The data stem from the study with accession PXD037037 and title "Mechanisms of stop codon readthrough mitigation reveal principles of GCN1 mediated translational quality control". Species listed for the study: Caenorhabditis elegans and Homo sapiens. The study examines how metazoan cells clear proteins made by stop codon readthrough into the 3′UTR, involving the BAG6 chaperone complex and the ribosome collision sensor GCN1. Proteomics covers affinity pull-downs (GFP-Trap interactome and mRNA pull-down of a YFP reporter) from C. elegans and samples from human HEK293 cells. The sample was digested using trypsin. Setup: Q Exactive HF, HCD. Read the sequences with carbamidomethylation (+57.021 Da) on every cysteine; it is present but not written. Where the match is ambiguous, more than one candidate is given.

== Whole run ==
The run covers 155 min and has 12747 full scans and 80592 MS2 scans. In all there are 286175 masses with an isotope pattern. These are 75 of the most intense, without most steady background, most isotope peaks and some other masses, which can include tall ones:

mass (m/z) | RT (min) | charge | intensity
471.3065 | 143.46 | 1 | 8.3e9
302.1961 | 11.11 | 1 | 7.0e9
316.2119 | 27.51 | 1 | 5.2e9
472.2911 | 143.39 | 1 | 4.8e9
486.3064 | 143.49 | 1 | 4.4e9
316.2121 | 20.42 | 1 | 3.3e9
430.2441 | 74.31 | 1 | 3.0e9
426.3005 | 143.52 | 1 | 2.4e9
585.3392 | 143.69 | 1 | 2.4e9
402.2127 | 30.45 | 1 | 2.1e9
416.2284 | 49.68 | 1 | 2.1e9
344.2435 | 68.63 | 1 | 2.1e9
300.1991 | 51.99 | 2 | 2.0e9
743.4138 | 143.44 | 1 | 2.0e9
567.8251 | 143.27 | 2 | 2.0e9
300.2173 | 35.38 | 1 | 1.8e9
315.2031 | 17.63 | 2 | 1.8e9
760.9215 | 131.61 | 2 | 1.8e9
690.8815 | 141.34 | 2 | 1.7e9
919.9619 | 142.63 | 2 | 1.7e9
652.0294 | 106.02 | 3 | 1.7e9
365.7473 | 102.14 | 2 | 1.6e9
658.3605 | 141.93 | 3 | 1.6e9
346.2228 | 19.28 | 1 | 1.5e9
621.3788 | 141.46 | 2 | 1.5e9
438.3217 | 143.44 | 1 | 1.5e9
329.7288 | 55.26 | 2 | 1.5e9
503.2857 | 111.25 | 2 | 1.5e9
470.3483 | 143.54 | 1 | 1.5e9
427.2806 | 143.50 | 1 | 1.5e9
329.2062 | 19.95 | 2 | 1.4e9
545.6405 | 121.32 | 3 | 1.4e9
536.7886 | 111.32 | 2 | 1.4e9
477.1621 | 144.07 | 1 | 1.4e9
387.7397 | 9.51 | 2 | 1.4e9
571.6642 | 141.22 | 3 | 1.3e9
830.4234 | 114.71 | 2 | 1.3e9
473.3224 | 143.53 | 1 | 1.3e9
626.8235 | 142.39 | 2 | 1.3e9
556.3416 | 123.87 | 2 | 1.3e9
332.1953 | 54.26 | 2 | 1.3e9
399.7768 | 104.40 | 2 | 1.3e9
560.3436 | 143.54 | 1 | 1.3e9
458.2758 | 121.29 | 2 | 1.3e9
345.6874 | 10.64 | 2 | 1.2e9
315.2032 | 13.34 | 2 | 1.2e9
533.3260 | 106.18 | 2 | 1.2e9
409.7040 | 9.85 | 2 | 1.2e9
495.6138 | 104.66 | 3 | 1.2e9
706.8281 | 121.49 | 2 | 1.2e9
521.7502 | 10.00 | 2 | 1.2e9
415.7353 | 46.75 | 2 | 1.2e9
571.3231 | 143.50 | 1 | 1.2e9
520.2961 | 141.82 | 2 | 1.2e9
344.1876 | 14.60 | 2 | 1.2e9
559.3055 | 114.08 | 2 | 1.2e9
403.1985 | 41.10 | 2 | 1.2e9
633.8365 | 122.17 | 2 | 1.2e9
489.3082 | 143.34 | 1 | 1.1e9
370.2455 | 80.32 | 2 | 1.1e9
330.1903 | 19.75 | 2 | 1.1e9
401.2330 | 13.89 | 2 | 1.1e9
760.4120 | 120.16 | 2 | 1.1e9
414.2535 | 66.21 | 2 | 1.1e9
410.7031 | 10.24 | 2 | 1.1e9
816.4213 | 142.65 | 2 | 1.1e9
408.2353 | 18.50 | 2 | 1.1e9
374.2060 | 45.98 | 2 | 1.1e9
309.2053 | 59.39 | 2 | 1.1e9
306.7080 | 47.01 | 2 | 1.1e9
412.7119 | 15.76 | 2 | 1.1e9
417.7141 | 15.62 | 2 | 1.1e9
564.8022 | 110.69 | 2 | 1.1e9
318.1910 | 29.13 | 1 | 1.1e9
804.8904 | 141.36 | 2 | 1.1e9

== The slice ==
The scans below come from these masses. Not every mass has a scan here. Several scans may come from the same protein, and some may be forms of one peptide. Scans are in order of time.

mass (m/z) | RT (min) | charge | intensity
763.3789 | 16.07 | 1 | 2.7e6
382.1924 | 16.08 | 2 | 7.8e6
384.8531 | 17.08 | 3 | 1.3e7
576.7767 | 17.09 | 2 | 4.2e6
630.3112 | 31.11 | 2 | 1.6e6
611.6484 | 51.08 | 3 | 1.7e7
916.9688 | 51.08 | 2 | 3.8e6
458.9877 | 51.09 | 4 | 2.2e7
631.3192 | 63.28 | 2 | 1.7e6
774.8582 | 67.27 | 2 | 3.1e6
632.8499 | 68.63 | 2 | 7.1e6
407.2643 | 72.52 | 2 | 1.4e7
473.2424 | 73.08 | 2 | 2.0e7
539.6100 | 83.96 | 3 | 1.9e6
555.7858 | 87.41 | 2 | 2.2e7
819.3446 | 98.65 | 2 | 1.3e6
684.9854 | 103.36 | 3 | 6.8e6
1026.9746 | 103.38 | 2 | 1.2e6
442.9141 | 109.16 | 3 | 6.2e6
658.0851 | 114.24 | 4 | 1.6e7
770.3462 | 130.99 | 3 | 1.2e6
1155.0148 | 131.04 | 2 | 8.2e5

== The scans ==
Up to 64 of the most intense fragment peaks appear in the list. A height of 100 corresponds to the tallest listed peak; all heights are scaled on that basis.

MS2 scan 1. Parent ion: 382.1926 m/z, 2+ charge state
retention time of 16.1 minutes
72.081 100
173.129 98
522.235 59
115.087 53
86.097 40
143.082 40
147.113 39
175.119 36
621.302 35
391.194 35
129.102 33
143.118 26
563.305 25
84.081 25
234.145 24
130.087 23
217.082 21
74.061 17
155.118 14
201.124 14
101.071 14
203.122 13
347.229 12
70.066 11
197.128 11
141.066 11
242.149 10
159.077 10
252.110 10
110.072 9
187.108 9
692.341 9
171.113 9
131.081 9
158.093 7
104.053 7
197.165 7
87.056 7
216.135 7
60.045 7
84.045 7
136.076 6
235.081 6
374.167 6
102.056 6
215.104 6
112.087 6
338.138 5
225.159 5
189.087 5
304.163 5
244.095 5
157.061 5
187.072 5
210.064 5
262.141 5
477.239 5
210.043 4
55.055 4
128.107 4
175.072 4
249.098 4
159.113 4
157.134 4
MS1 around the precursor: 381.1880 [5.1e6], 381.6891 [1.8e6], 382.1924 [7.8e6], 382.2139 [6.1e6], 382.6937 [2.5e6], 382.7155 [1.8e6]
Annotated peaks:
175.119: y1 +R
304.163: y2 +E
391.194: y3 +S
522.235: y4 +M
621.302: y5 +V
692.341: y6 +A
143.082: b2 +AA
242.149: b3 +V
158.093: y1-NH3
374.167: y3-NH3
115.087: a2
60.045: S immonium
72.081: V immonium
84.045: E-H2O immonium
102.056: E immonium
104.053: M immonium
112.087: R-NH3 immonium
Peptide matches:
  AAVMSER: 0.99
From: Clustered mitochondria protein homolog (clu-1, P34466)

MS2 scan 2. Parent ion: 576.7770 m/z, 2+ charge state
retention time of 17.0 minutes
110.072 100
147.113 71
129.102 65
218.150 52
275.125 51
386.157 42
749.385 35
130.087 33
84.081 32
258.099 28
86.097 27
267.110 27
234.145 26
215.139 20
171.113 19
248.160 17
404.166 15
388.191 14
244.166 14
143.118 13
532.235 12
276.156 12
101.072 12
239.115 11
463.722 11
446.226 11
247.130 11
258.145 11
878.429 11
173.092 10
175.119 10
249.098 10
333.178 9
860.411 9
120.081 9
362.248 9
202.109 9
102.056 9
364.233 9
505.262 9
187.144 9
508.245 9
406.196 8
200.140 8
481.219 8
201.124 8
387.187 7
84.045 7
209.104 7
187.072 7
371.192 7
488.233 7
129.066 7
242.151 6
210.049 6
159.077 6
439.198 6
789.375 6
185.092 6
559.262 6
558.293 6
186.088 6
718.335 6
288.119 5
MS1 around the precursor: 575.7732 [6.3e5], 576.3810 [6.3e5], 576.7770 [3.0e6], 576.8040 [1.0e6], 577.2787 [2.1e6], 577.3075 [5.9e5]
Annotated peaks:
147.113: y1 +K
218.150: y2 +A
333.178: y3 +D
505.262: y5 +TA
749.385: y7 +PF
878.429: y8 +E
508.245: y9²⁺ +H
275.125: b2 +HH
404.166: b3 +E
129.102: y1-H2O
130.087: y1-NH3
200.140: y2-H2O
201.124: y2-NH3
387.187: y4-NH3
488.233: y5-NH3
860.411: y8-H2O
386.157: b3-H2O
247.130: a2
159.077: internal AD-CO
173.092: internal TA
187.072: internal AD
239.115: internal HE-CO
249.098: internal HE-H2O
267.110: internal HE
288.119: internal TAD
84.045: E-H2O immonium
84.081: K-NH3 immonium
102.056: E immonium
110.072: H immonium
120.081: F immonium
Peptide matches:
  HHEPFTADAK: 0.99
From: Clustered mitochondria protein homolog (clu-1, P34466)

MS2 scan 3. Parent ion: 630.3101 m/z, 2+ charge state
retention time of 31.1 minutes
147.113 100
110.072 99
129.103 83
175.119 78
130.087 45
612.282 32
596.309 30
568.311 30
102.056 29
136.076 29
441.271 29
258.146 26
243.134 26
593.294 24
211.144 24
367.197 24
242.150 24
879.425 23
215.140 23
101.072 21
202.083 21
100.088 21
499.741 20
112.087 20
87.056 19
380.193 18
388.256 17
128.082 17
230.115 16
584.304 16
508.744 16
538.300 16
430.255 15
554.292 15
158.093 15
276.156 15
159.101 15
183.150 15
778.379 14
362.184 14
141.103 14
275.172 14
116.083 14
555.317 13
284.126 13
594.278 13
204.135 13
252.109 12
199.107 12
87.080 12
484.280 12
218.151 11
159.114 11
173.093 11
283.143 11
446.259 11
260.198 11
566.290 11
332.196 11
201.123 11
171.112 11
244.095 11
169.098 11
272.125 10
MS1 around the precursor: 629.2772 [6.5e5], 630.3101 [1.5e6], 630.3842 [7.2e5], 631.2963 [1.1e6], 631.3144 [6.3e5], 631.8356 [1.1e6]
Annotated peaks:
147.113: y1 +K
367.197: y3 +GY
593.294: y5 +PE
778.379: y7 +AN
879.425: y8 +T
508.744: y9²⁺ +H
243.134: b2 +EL
380.193: b3 +H
129.103: y1-H2O
130.087: y1-NH3
499.741: y9-H2O²⁺
362.184: b3-H2O
102.056: a1
215.140: a2
283.143: internal ANP
284.126: internal PEG
87.056: N immonium
110.072: H immonium
136.076: Y immonium
Peptide matches:
  ELHTANPEGYK via the M+1 peak: 0.99
From: Glycolipid transfer protein domain-containing protein (tag-296, A0A3P6NP42)

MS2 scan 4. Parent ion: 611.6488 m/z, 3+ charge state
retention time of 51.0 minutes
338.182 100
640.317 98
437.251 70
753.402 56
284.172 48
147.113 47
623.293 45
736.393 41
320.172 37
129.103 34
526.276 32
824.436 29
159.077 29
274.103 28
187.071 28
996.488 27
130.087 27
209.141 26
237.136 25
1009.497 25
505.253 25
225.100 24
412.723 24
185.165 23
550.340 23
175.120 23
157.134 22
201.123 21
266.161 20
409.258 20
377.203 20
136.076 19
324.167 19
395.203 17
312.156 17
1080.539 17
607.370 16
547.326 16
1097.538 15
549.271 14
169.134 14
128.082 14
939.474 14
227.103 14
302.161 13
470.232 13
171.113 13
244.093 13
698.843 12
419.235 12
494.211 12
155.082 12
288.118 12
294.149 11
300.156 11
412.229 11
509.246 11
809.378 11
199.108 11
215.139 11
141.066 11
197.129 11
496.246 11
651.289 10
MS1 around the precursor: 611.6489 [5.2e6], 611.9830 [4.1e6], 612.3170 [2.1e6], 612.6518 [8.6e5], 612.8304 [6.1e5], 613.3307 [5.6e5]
Annotated peaks:
147.113: y1 +K
284.172: y2 +H
412.229: y3 +Q
526.276: y4 +N
640.317: y5 +N
753.402: y6 +L
377.203: y6²⁺
824.436: y7 +A
412.723: y7²⁺
939.474: y8 +D
470.232: y8²⁺
996.488: y9 +G
1097.538: y10 +T
549.271: y10²⁺
698.843: y13²⁺ +LGE
201.123: b2 +LS
338.182: b3 +H
437.251: b4 +V
550.340: b5 +L
736.393: b7 +GE
419.235: b8²⁺ +T
1009.497: b10 +GD
505.253: b10²⁺
1080.539: b11 +A
129.103: y1-H2O
130.087: y1-NH3
266.161: y2-H2O
395.203: y3-NH3
509.246: y4-NH3
623.293: y5-NH3
320.172: b3-H2O
496.246: b10-H2O²⁺
409.258: a4
141.066: internal TG-H2O
159.077: internal TG
171.113: internal LG
187.071: internal GE
209.141: internal HV-CO
225.100: internal SH
237.136: internal HV
244.093: internal GDA
274.103: internal TGD
288.118: internal GET
300.156: internal LGE
324.167: internal SHV
494.211: internal NNQH
Peptide matches:
  LSHVLGETGDALNNQHK: 0.99
From: Clustered mitochondria protein homolog (clu-1, P34466)

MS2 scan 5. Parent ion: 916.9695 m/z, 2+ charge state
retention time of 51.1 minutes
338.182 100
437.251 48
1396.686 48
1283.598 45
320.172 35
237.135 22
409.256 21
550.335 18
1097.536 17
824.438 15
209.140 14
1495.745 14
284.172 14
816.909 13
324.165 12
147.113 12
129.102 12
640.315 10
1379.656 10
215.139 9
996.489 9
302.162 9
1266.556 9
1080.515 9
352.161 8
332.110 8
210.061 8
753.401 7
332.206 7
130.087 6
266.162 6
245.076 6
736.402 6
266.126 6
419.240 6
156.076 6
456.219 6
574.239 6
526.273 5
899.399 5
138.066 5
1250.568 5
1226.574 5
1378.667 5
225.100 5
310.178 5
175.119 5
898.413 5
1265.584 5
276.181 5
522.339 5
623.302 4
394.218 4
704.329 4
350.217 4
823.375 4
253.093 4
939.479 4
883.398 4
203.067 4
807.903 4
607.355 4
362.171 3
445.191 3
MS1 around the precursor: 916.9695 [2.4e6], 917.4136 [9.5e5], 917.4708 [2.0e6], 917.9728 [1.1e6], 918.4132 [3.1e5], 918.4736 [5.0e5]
Same neutral mass as scan 4, at another charge and at about the same time. Shared peaks include that scan's y1, y2, y4, y5, y6, y7, y9 and y10.
Annotated peaks:
147.113: y1 +K
284.172: y2 +H
526.273: y4 +NQ
640.315: y5 +N
753.401: y6 +L
824.438: y7 +A
996.489: y9 +GD
1097.536: y10 +T
1226.574: y11 +E
1283.598: y12 +G
1396.686: y13 +L
1495.745: y14 +V
816.909: y15²⁺ +H
338.182: b3 +LSH
437.251: b4 +V
550.335: b5 +L
607.355: b6 +G
736.402: b7 +E
129.102: y1-H2O
130.087: y1-NH3
266.162: y2-H2O
394.218: y3-H2O
1265.584: y12-H2O
1378.667: y13-H2O
1379.656: y13-NH3
807.903: y15-H2O²⁺
320.172: b3-H2O
419.240: b4-H2O
409.256: a4
522.339: a5
209.140: internal HV-CO
225.100: internal SH
237.135: internal HV
266.126: internal QH
324.165: internal SHV
350.217: internal HVL
Peptide matches:
  LSHVLGETGDALNNQHK: 0.99
From: Clustered mitochondria protein homolog (clu-1, P34466)

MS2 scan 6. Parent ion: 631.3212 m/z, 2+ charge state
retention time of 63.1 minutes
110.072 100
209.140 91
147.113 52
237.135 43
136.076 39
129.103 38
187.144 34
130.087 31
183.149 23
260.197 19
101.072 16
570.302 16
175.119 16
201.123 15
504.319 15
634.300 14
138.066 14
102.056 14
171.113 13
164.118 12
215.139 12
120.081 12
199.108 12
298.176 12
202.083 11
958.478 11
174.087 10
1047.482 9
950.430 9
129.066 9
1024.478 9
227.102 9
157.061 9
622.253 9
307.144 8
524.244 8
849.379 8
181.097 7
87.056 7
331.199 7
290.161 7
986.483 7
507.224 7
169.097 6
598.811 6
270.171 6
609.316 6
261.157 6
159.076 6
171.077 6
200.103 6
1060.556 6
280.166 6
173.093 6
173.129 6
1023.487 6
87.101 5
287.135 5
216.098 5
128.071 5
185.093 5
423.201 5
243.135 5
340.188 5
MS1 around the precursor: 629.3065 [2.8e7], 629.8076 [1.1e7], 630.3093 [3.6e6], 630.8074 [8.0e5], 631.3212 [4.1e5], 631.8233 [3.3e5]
Annotated peaks:
147.113: y1 +K
260.197: y2 +I
504.319: y4 +PF
1060.556: y9
202.083: b2 +NS
507.224: b5 +SAF
129.103: y1-H2O
130.087: y1-NH3
87.056: a1
174.087: a2
110.072: H immonium
120.081: F immonium
Peptide matches:
  NSSAFNHPFIK: 0.98
From: Nose resistant to fluoxetine protein 6 (nrf-6, Q09225)

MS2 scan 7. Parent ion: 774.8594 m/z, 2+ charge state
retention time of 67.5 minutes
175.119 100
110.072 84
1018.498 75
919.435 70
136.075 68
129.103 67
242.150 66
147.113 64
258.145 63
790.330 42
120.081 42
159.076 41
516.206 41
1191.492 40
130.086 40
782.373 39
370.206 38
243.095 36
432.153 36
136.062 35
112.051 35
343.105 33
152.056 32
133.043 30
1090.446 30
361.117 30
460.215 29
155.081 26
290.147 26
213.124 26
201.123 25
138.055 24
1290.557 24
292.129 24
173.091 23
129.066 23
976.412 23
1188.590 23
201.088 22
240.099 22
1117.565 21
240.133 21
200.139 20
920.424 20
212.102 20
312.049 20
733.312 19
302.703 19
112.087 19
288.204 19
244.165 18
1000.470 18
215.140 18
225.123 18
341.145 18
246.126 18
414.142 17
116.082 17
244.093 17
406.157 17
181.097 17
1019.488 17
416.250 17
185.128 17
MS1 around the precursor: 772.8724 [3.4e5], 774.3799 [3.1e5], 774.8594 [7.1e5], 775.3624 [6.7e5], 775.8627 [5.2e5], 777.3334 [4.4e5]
Annotated peaks:
175.119: y1 +R
290.147: y2 +D
782.373: y6
919.435: y7 +H
460.215: y7²⁺
1018.498: y8 +V
1117.565: y9 +V
1188.590: y10 +A
201.088: b2 +EA
361.117: b3 +C
432.153: b4 +A
1000.470: y8-H2O
343.105: b3-H2O
414.142: b4-H2O
173.091: a2
110.072: H immonium
112.087: R-NH3 immonium
133.043: C(cam) immonium
136.075: Y immonium
Peptide matches:
  EACAVVHSIYEDR: 0.99
From: Clustered mitochondria protein homolog (clu-1, P34466)

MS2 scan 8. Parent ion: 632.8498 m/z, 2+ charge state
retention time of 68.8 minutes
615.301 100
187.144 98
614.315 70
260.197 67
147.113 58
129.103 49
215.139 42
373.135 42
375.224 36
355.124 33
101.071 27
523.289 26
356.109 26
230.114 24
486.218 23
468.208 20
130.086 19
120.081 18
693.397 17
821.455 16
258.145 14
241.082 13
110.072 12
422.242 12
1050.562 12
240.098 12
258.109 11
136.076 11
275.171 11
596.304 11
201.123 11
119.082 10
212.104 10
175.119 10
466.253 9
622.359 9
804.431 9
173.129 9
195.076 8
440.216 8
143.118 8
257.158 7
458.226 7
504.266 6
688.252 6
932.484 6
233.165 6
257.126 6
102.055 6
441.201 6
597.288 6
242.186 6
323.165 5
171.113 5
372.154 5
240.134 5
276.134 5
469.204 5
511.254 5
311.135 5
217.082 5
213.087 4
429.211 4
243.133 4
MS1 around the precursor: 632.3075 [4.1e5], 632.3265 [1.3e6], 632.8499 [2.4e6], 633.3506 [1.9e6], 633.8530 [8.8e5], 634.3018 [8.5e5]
Annotated peaks:
147.113: y1 +K
275.171: y2 +Q
422.242: y3 +F
523.289: y4 +T
622.359: y5 +V
693.397: y6 +A
821.455: y7 +Q
1050.562: y9 +TQ
215.139: b2 +TL
129.103: y1-H2O
130.086: y1-NH3
258.145: y2-NH3
804.431: y7-NH3
932.484: y8-NH3
466.253: y8-H2O²⁺
187.144: a2
429.211: internal TQQA
101.071: Q immonium
120.081: F immonium
Peptide matches:
  TLTQQAVTFQK: 0.99
From: Clustered mitochondria protein homolog (clu-1, P34466)

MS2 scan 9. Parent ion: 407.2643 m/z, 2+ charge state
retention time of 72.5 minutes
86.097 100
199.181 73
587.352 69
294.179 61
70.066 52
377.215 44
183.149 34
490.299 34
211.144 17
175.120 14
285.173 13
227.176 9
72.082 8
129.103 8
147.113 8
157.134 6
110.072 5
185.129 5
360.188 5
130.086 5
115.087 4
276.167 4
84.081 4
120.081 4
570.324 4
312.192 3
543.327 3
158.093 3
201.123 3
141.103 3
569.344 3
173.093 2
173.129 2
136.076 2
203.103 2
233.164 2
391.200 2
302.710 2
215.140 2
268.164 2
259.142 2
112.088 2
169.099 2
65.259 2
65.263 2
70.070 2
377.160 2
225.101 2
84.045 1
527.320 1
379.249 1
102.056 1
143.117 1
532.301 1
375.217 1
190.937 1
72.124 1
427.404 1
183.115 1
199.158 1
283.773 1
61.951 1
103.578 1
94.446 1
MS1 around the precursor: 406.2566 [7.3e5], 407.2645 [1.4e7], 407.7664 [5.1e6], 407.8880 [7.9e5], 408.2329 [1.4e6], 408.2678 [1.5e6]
Annotated peaks:
175.120: y1 +R
276.167: y2 +T
377.215: y3 +T
490.299: y4 +L
587.352: y5 +P
294.179: y5²⁺
227.176: b2 +LI
158.093: y1-NH3
259.142: y2-NH3
360.188: y3-NH3
569.344: y5-H2O
570.324: y5-NH3
285.173: y5-H2O²⁺
199.181: a2
183.149: internal IP-CO
203.103: internal TT
211.144: internal IP
215.140: internal LT
312.192: internal PLT
70.066: P immonium
86.097: L/I immonium
112.088: R-NH3 immonium
Peptide matches:
  LIPLTTR: 0.80
From: ANK_REP_REGION domain-containing protein (CELE_R31.2, Q22015), if the peptide is right

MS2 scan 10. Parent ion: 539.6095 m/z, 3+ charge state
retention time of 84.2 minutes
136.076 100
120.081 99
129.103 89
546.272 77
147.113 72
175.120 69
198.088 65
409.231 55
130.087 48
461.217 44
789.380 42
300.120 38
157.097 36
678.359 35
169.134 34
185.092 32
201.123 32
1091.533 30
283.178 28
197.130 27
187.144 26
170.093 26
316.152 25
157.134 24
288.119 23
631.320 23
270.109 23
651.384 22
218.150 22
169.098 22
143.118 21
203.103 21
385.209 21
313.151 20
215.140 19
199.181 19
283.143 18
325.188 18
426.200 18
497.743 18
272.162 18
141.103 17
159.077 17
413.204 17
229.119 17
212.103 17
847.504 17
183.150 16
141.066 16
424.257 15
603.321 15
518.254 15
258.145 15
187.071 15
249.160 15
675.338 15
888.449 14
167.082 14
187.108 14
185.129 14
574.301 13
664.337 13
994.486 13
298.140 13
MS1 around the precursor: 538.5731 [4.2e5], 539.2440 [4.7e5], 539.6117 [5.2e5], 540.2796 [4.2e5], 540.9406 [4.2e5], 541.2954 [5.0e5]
Annotated peaks:
147.113: y1 +K
461.217: y4 +PGC
574.301: y5 +L
994.486: y9
497.743: y9²⁺
1091.533: y10 +P
546.272: y10²⁺
185.092: b2 +PS
300.120: b3 +D
413.204: b4 +I
129.103: y1-H2O
130.087: y1-NH3
167.082: b2-H2O
157.097: a2
385.209: a4
298.140: internal SDI-H2O
316.152: internal SDI
631.320: internal PPDHAL
Peptide matches:
  PSDILPPDHALPGCK: 0.99
From: Clustered mitochondria protein homolog (clu-1, P34466)

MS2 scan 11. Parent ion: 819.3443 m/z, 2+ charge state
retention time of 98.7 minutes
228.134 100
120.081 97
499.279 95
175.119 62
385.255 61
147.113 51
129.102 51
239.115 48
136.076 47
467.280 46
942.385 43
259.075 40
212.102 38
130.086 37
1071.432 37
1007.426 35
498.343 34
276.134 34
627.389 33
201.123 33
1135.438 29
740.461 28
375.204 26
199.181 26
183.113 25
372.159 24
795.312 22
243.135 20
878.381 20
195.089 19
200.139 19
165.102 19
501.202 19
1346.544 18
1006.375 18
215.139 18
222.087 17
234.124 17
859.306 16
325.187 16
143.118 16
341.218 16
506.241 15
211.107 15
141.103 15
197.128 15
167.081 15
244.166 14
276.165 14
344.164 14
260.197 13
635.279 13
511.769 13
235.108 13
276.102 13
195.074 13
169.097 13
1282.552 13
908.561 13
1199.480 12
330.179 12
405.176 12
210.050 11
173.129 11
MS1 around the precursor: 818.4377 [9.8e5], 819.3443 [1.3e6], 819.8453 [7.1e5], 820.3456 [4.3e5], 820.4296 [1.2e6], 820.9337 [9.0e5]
Annotated peaks:
175.119: y1 +R
276.165: y2 +T
859.306: y6
1006.375: y7 +F
1135.438: y8 +E
228.134: b2 +IN
375.204: b3 +F
506.241: y4-CH4SO
635.279: y5-CH4SO
795.312: y6-CH4SO
942.385: y7-CH4SO
1199.480: y9-CH4SO
1346.544: y10-CH4SO
211.107: b2-NH3
200.139: a2
405.176: internal FQE
120.081: F immonium
Peptide matches:
  INFQEFCEM[Oxidation]M[Oxidation]TR: 0.99
From: EF-hand domain-containing protein (cal-5, Q18136)

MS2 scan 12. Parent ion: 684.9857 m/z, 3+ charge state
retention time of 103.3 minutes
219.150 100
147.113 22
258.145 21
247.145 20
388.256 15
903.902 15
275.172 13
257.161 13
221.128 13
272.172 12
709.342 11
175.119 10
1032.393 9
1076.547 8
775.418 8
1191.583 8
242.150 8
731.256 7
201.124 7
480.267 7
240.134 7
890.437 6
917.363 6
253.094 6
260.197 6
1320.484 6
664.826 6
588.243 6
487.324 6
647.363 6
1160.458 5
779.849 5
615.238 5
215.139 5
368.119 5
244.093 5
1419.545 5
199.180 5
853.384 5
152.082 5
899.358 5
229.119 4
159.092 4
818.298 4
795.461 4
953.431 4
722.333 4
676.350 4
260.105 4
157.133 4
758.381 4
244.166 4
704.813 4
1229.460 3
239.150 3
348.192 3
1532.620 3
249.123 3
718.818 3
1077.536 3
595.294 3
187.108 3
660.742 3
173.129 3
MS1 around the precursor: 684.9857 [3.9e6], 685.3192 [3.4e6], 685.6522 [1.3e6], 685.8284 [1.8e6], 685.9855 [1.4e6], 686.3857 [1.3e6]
Annotated peaks:
147.113: y1 +K
275.172: y2 +Q
388.256: y3 +L
487.324: y4 +V
244.166: y4²⁺
647.363: y5 +C
775.418: y6 +Q
890.437: y7 +D
1076.547: y9 +SV
1191.583: y10 +D
664.826: y11²⁺ +H
722.333: y12²⁺ +D
779.849: y13²⁺ +D
853.384: y14²⁺ +F
903.902: y15²⁺ +T
953.431: y16²⁺ +V
247.145: b2 +FV
348.192: b3 +T
257.161: y2-H2O
258.145: y2-NH3
758.381: y6-NH3
219.150: a2
173.129: internal VT-CO
187.108: internal SV
201.124: internal VT
221.128: internal TF-CO
242.150: internal LQ
244.093: internal DQ
249.123: internal TF
253.094: internal DH
260.105: internal CV
368.119: internal DDH
Peptide matches:
  FVTFDDHDSVDQCVLQK: 0.99
From: Heterogeneous nuclear ribonucleoprotein A1 (hrpa-1, Q22037)

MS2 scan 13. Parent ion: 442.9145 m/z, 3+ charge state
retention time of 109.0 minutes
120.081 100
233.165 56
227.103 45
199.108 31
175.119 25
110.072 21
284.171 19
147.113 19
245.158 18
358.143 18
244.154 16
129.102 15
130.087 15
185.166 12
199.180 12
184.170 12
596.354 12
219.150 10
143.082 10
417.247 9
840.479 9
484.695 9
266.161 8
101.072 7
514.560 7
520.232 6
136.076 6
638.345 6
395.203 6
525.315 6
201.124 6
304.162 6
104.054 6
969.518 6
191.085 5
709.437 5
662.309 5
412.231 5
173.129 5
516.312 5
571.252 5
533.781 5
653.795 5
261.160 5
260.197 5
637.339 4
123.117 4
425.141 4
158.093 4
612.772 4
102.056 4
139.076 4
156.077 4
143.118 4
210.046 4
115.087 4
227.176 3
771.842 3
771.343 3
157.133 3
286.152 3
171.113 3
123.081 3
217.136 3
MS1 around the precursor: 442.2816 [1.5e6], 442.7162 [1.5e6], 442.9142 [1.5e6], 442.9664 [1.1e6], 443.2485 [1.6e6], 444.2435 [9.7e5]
Annotated peaks:
147.113: y1 +K
284.171: y2 +H
412.231: y3 +Q
525.315: y4 +L
596.354: y5 +A
709.437: y6 +I
840.479: y7 +M
969.518: y8 +E
261.160: b2 +FI
129.102: y1-H2O
130.087: y1-NH3
266.161: y2-H2O
395.203: y3-NH3
233.165: a2
199.108: internal PE-CO
227.103: internal PE
358.143: internal PEM
101.072: Q immonium
102.056: E immonium
104.054: M immonium
110.072: H immonium
120.081: F immonium
Peptide matches:
  FIPEMIALQHK: 0.99
From: Dolichol-phosphate mannosyltransferase subunit 1 (dpm-1, Q9TYJ7)

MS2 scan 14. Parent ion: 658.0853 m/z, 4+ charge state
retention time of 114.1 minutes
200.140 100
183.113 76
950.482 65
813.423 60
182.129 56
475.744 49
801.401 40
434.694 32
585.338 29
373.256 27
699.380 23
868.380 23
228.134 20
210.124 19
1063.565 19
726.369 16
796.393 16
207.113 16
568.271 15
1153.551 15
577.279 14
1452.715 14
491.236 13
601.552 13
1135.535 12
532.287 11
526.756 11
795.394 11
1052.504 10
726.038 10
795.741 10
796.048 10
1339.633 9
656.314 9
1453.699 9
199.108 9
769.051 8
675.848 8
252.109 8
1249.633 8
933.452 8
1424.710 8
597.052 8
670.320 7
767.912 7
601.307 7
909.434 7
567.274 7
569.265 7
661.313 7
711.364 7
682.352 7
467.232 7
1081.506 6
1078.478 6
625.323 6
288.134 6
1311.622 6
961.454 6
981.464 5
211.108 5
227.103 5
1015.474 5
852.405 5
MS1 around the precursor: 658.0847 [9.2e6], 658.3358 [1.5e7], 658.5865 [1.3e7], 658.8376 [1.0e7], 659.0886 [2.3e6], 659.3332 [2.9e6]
Annotated peaks:
373.256: y3 +VVR
585.338: y5 +PD
699.380: y6 +N
813.423: y7 +N
950.482: y8 +H
475.744: y8²⁺
1063.565: y9 +I
532.287: y9²⁺
625.323: y10²⁺ +W
675.848: y11²⁺ +T
711.364: y12²⁺ +A
767.912: y13²⁺ +L
726.038: y19³⁺
769.051: y20³⁺ +E
801.401: y21³⁺ +P
228.134: b2 +QV
796.393: b7
682.352: y6-NH3
933.452: y8-NH3
467.232: y8-NH3²⁺
210.124: b2-H2O
211.108: b2-NH3
1078.478: b10-NH3
200.140: a2
199.108: internal PE-CO
227.103: internal PE
252.109: internal HN
288.134: internal TW
569.265: internal PEGRE
726.369: y19³⁺ iso1
Peptide matches:
  QVPEGREPSDLATWIHNNPDVVR: 0.99
From: ANK_REP_REGION domain-containing protein (CELE_R31.2, Q22015)

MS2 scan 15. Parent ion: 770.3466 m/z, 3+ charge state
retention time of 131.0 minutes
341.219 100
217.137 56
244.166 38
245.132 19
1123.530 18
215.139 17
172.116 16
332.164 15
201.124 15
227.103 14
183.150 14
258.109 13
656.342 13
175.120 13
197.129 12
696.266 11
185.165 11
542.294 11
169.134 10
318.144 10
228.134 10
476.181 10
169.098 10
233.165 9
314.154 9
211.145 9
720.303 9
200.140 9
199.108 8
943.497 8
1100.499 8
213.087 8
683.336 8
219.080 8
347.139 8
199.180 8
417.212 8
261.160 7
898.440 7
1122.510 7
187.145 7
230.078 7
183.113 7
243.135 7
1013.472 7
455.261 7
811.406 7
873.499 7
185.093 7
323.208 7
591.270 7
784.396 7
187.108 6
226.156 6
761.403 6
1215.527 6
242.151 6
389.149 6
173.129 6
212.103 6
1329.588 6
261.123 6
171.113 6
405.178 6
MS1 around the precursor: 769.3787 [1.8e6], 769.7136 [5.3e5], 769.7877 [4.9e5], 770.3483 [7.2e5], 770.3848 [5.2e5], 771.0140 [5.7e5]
Annotated peaks:
244.166: y2 +PK
341.219: y3 +P
171.113: y3²⁺
455.261: y4 +N
228.134: y4²⁺
542.294: y5 +S
656.342: y6 +N
784.396: y7 +Q
898.440: y8 +N
1013.472: y9 +D
1100.499: y10 +S
1215.527: y11 +D
245.132: b2 +MI
332.164: b3 +S
591.270: b5 +MQ
720.303: b6 +E
226.156: y2-H2O
323.208: y3-H2O
314.154: b3-H2O
217.137: a2
173.129: internal IS-CO
183.113: internal IS-H2O
201.124: internal IS
212.103: internal NP
219.080: internal SM
230.078: internal ND
233.165: internal FL-CO
258.109: internal QE
261.160: internal FL
347.139: internal SMQ
389.149: internal MQE
405.178: internal QEF
476.181: internal SMQE
Peptide matches:
  MISMQEFLNDSDNQNSNPPK: 0.99
From: NUCleoBindin homolog (nucb-1, Q8MQ51)

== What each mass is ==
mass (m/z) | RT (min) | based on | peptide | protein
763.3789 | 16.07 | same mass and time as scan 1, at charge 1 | AAVMSER | clu-1
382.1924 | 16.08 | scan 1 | AAVMSER | clu-1
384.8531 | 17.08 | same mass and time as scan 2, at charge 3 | HHEPFTADAK | clu-1
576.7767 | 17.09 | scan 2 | HHEPFTADAK | clu-1
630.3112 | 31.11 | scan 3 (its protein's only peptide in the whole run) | ELHTANPEGYK via the M+1 peak | tag-296 (rests on one peptide)
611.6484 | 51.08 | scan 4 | LSHVLGETGDALNNQHK | clu-1
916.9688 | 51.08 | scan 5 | LSHVLGETGDALNNQHK | clu-1
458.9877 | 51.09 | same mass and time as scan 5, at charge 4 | LSHVLGETGDALNNQHK | clu-1
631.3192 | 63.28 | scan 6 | NSSAFNHPFIK | nrf-6
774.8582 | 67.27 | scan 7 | EACAVVHSIYEDR | clu-1
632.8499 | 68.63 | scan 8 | TLTQQAVTFQK | clu-1
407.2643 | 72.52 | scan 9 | LIPLTTR (uncertain) | ANK_REP_REGION domain-containing protein (Q22015), if the peptide is right
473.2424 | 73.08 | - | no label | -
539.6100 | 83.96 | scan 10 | PSDILPPDHALPGCK | clu-1
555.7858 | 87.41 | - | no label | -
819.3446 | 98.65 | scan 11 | INFQEFCEM[Oxidation]M[Oxidation]TR | cal-5
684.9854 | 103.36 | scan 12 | FVTFDDHDSVDQCVLQK | hrpa-1
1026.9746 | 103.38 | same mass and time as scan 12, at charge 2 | FVTFDDHDSVDQCVLQK | hrpa-1
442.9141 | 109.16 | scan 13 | FIPEMIALQHK | dpm-1
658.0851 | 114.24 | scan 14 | QVPEGREPSDLATWIHNNPDVVR | ANK_REP_REGION domain-containing protein (Q22015)
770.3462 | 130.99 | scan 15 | MISMQEFLNDSDNQNSNPPK | nucb-1
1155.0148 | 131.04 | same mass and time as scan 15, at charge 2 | MISMQEFLNDSDNQNSNPPK | nucb-1

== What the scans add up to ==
- Scans 1, 2, 4, 5, 7, 8 and 10: 6 peptides of Clustered mitochondria protein homolog (clu-1, P34466). These scans cover residues 177-191, 680-692, 939-948, 998-1021 and 1165-1175 of its 1247 residues.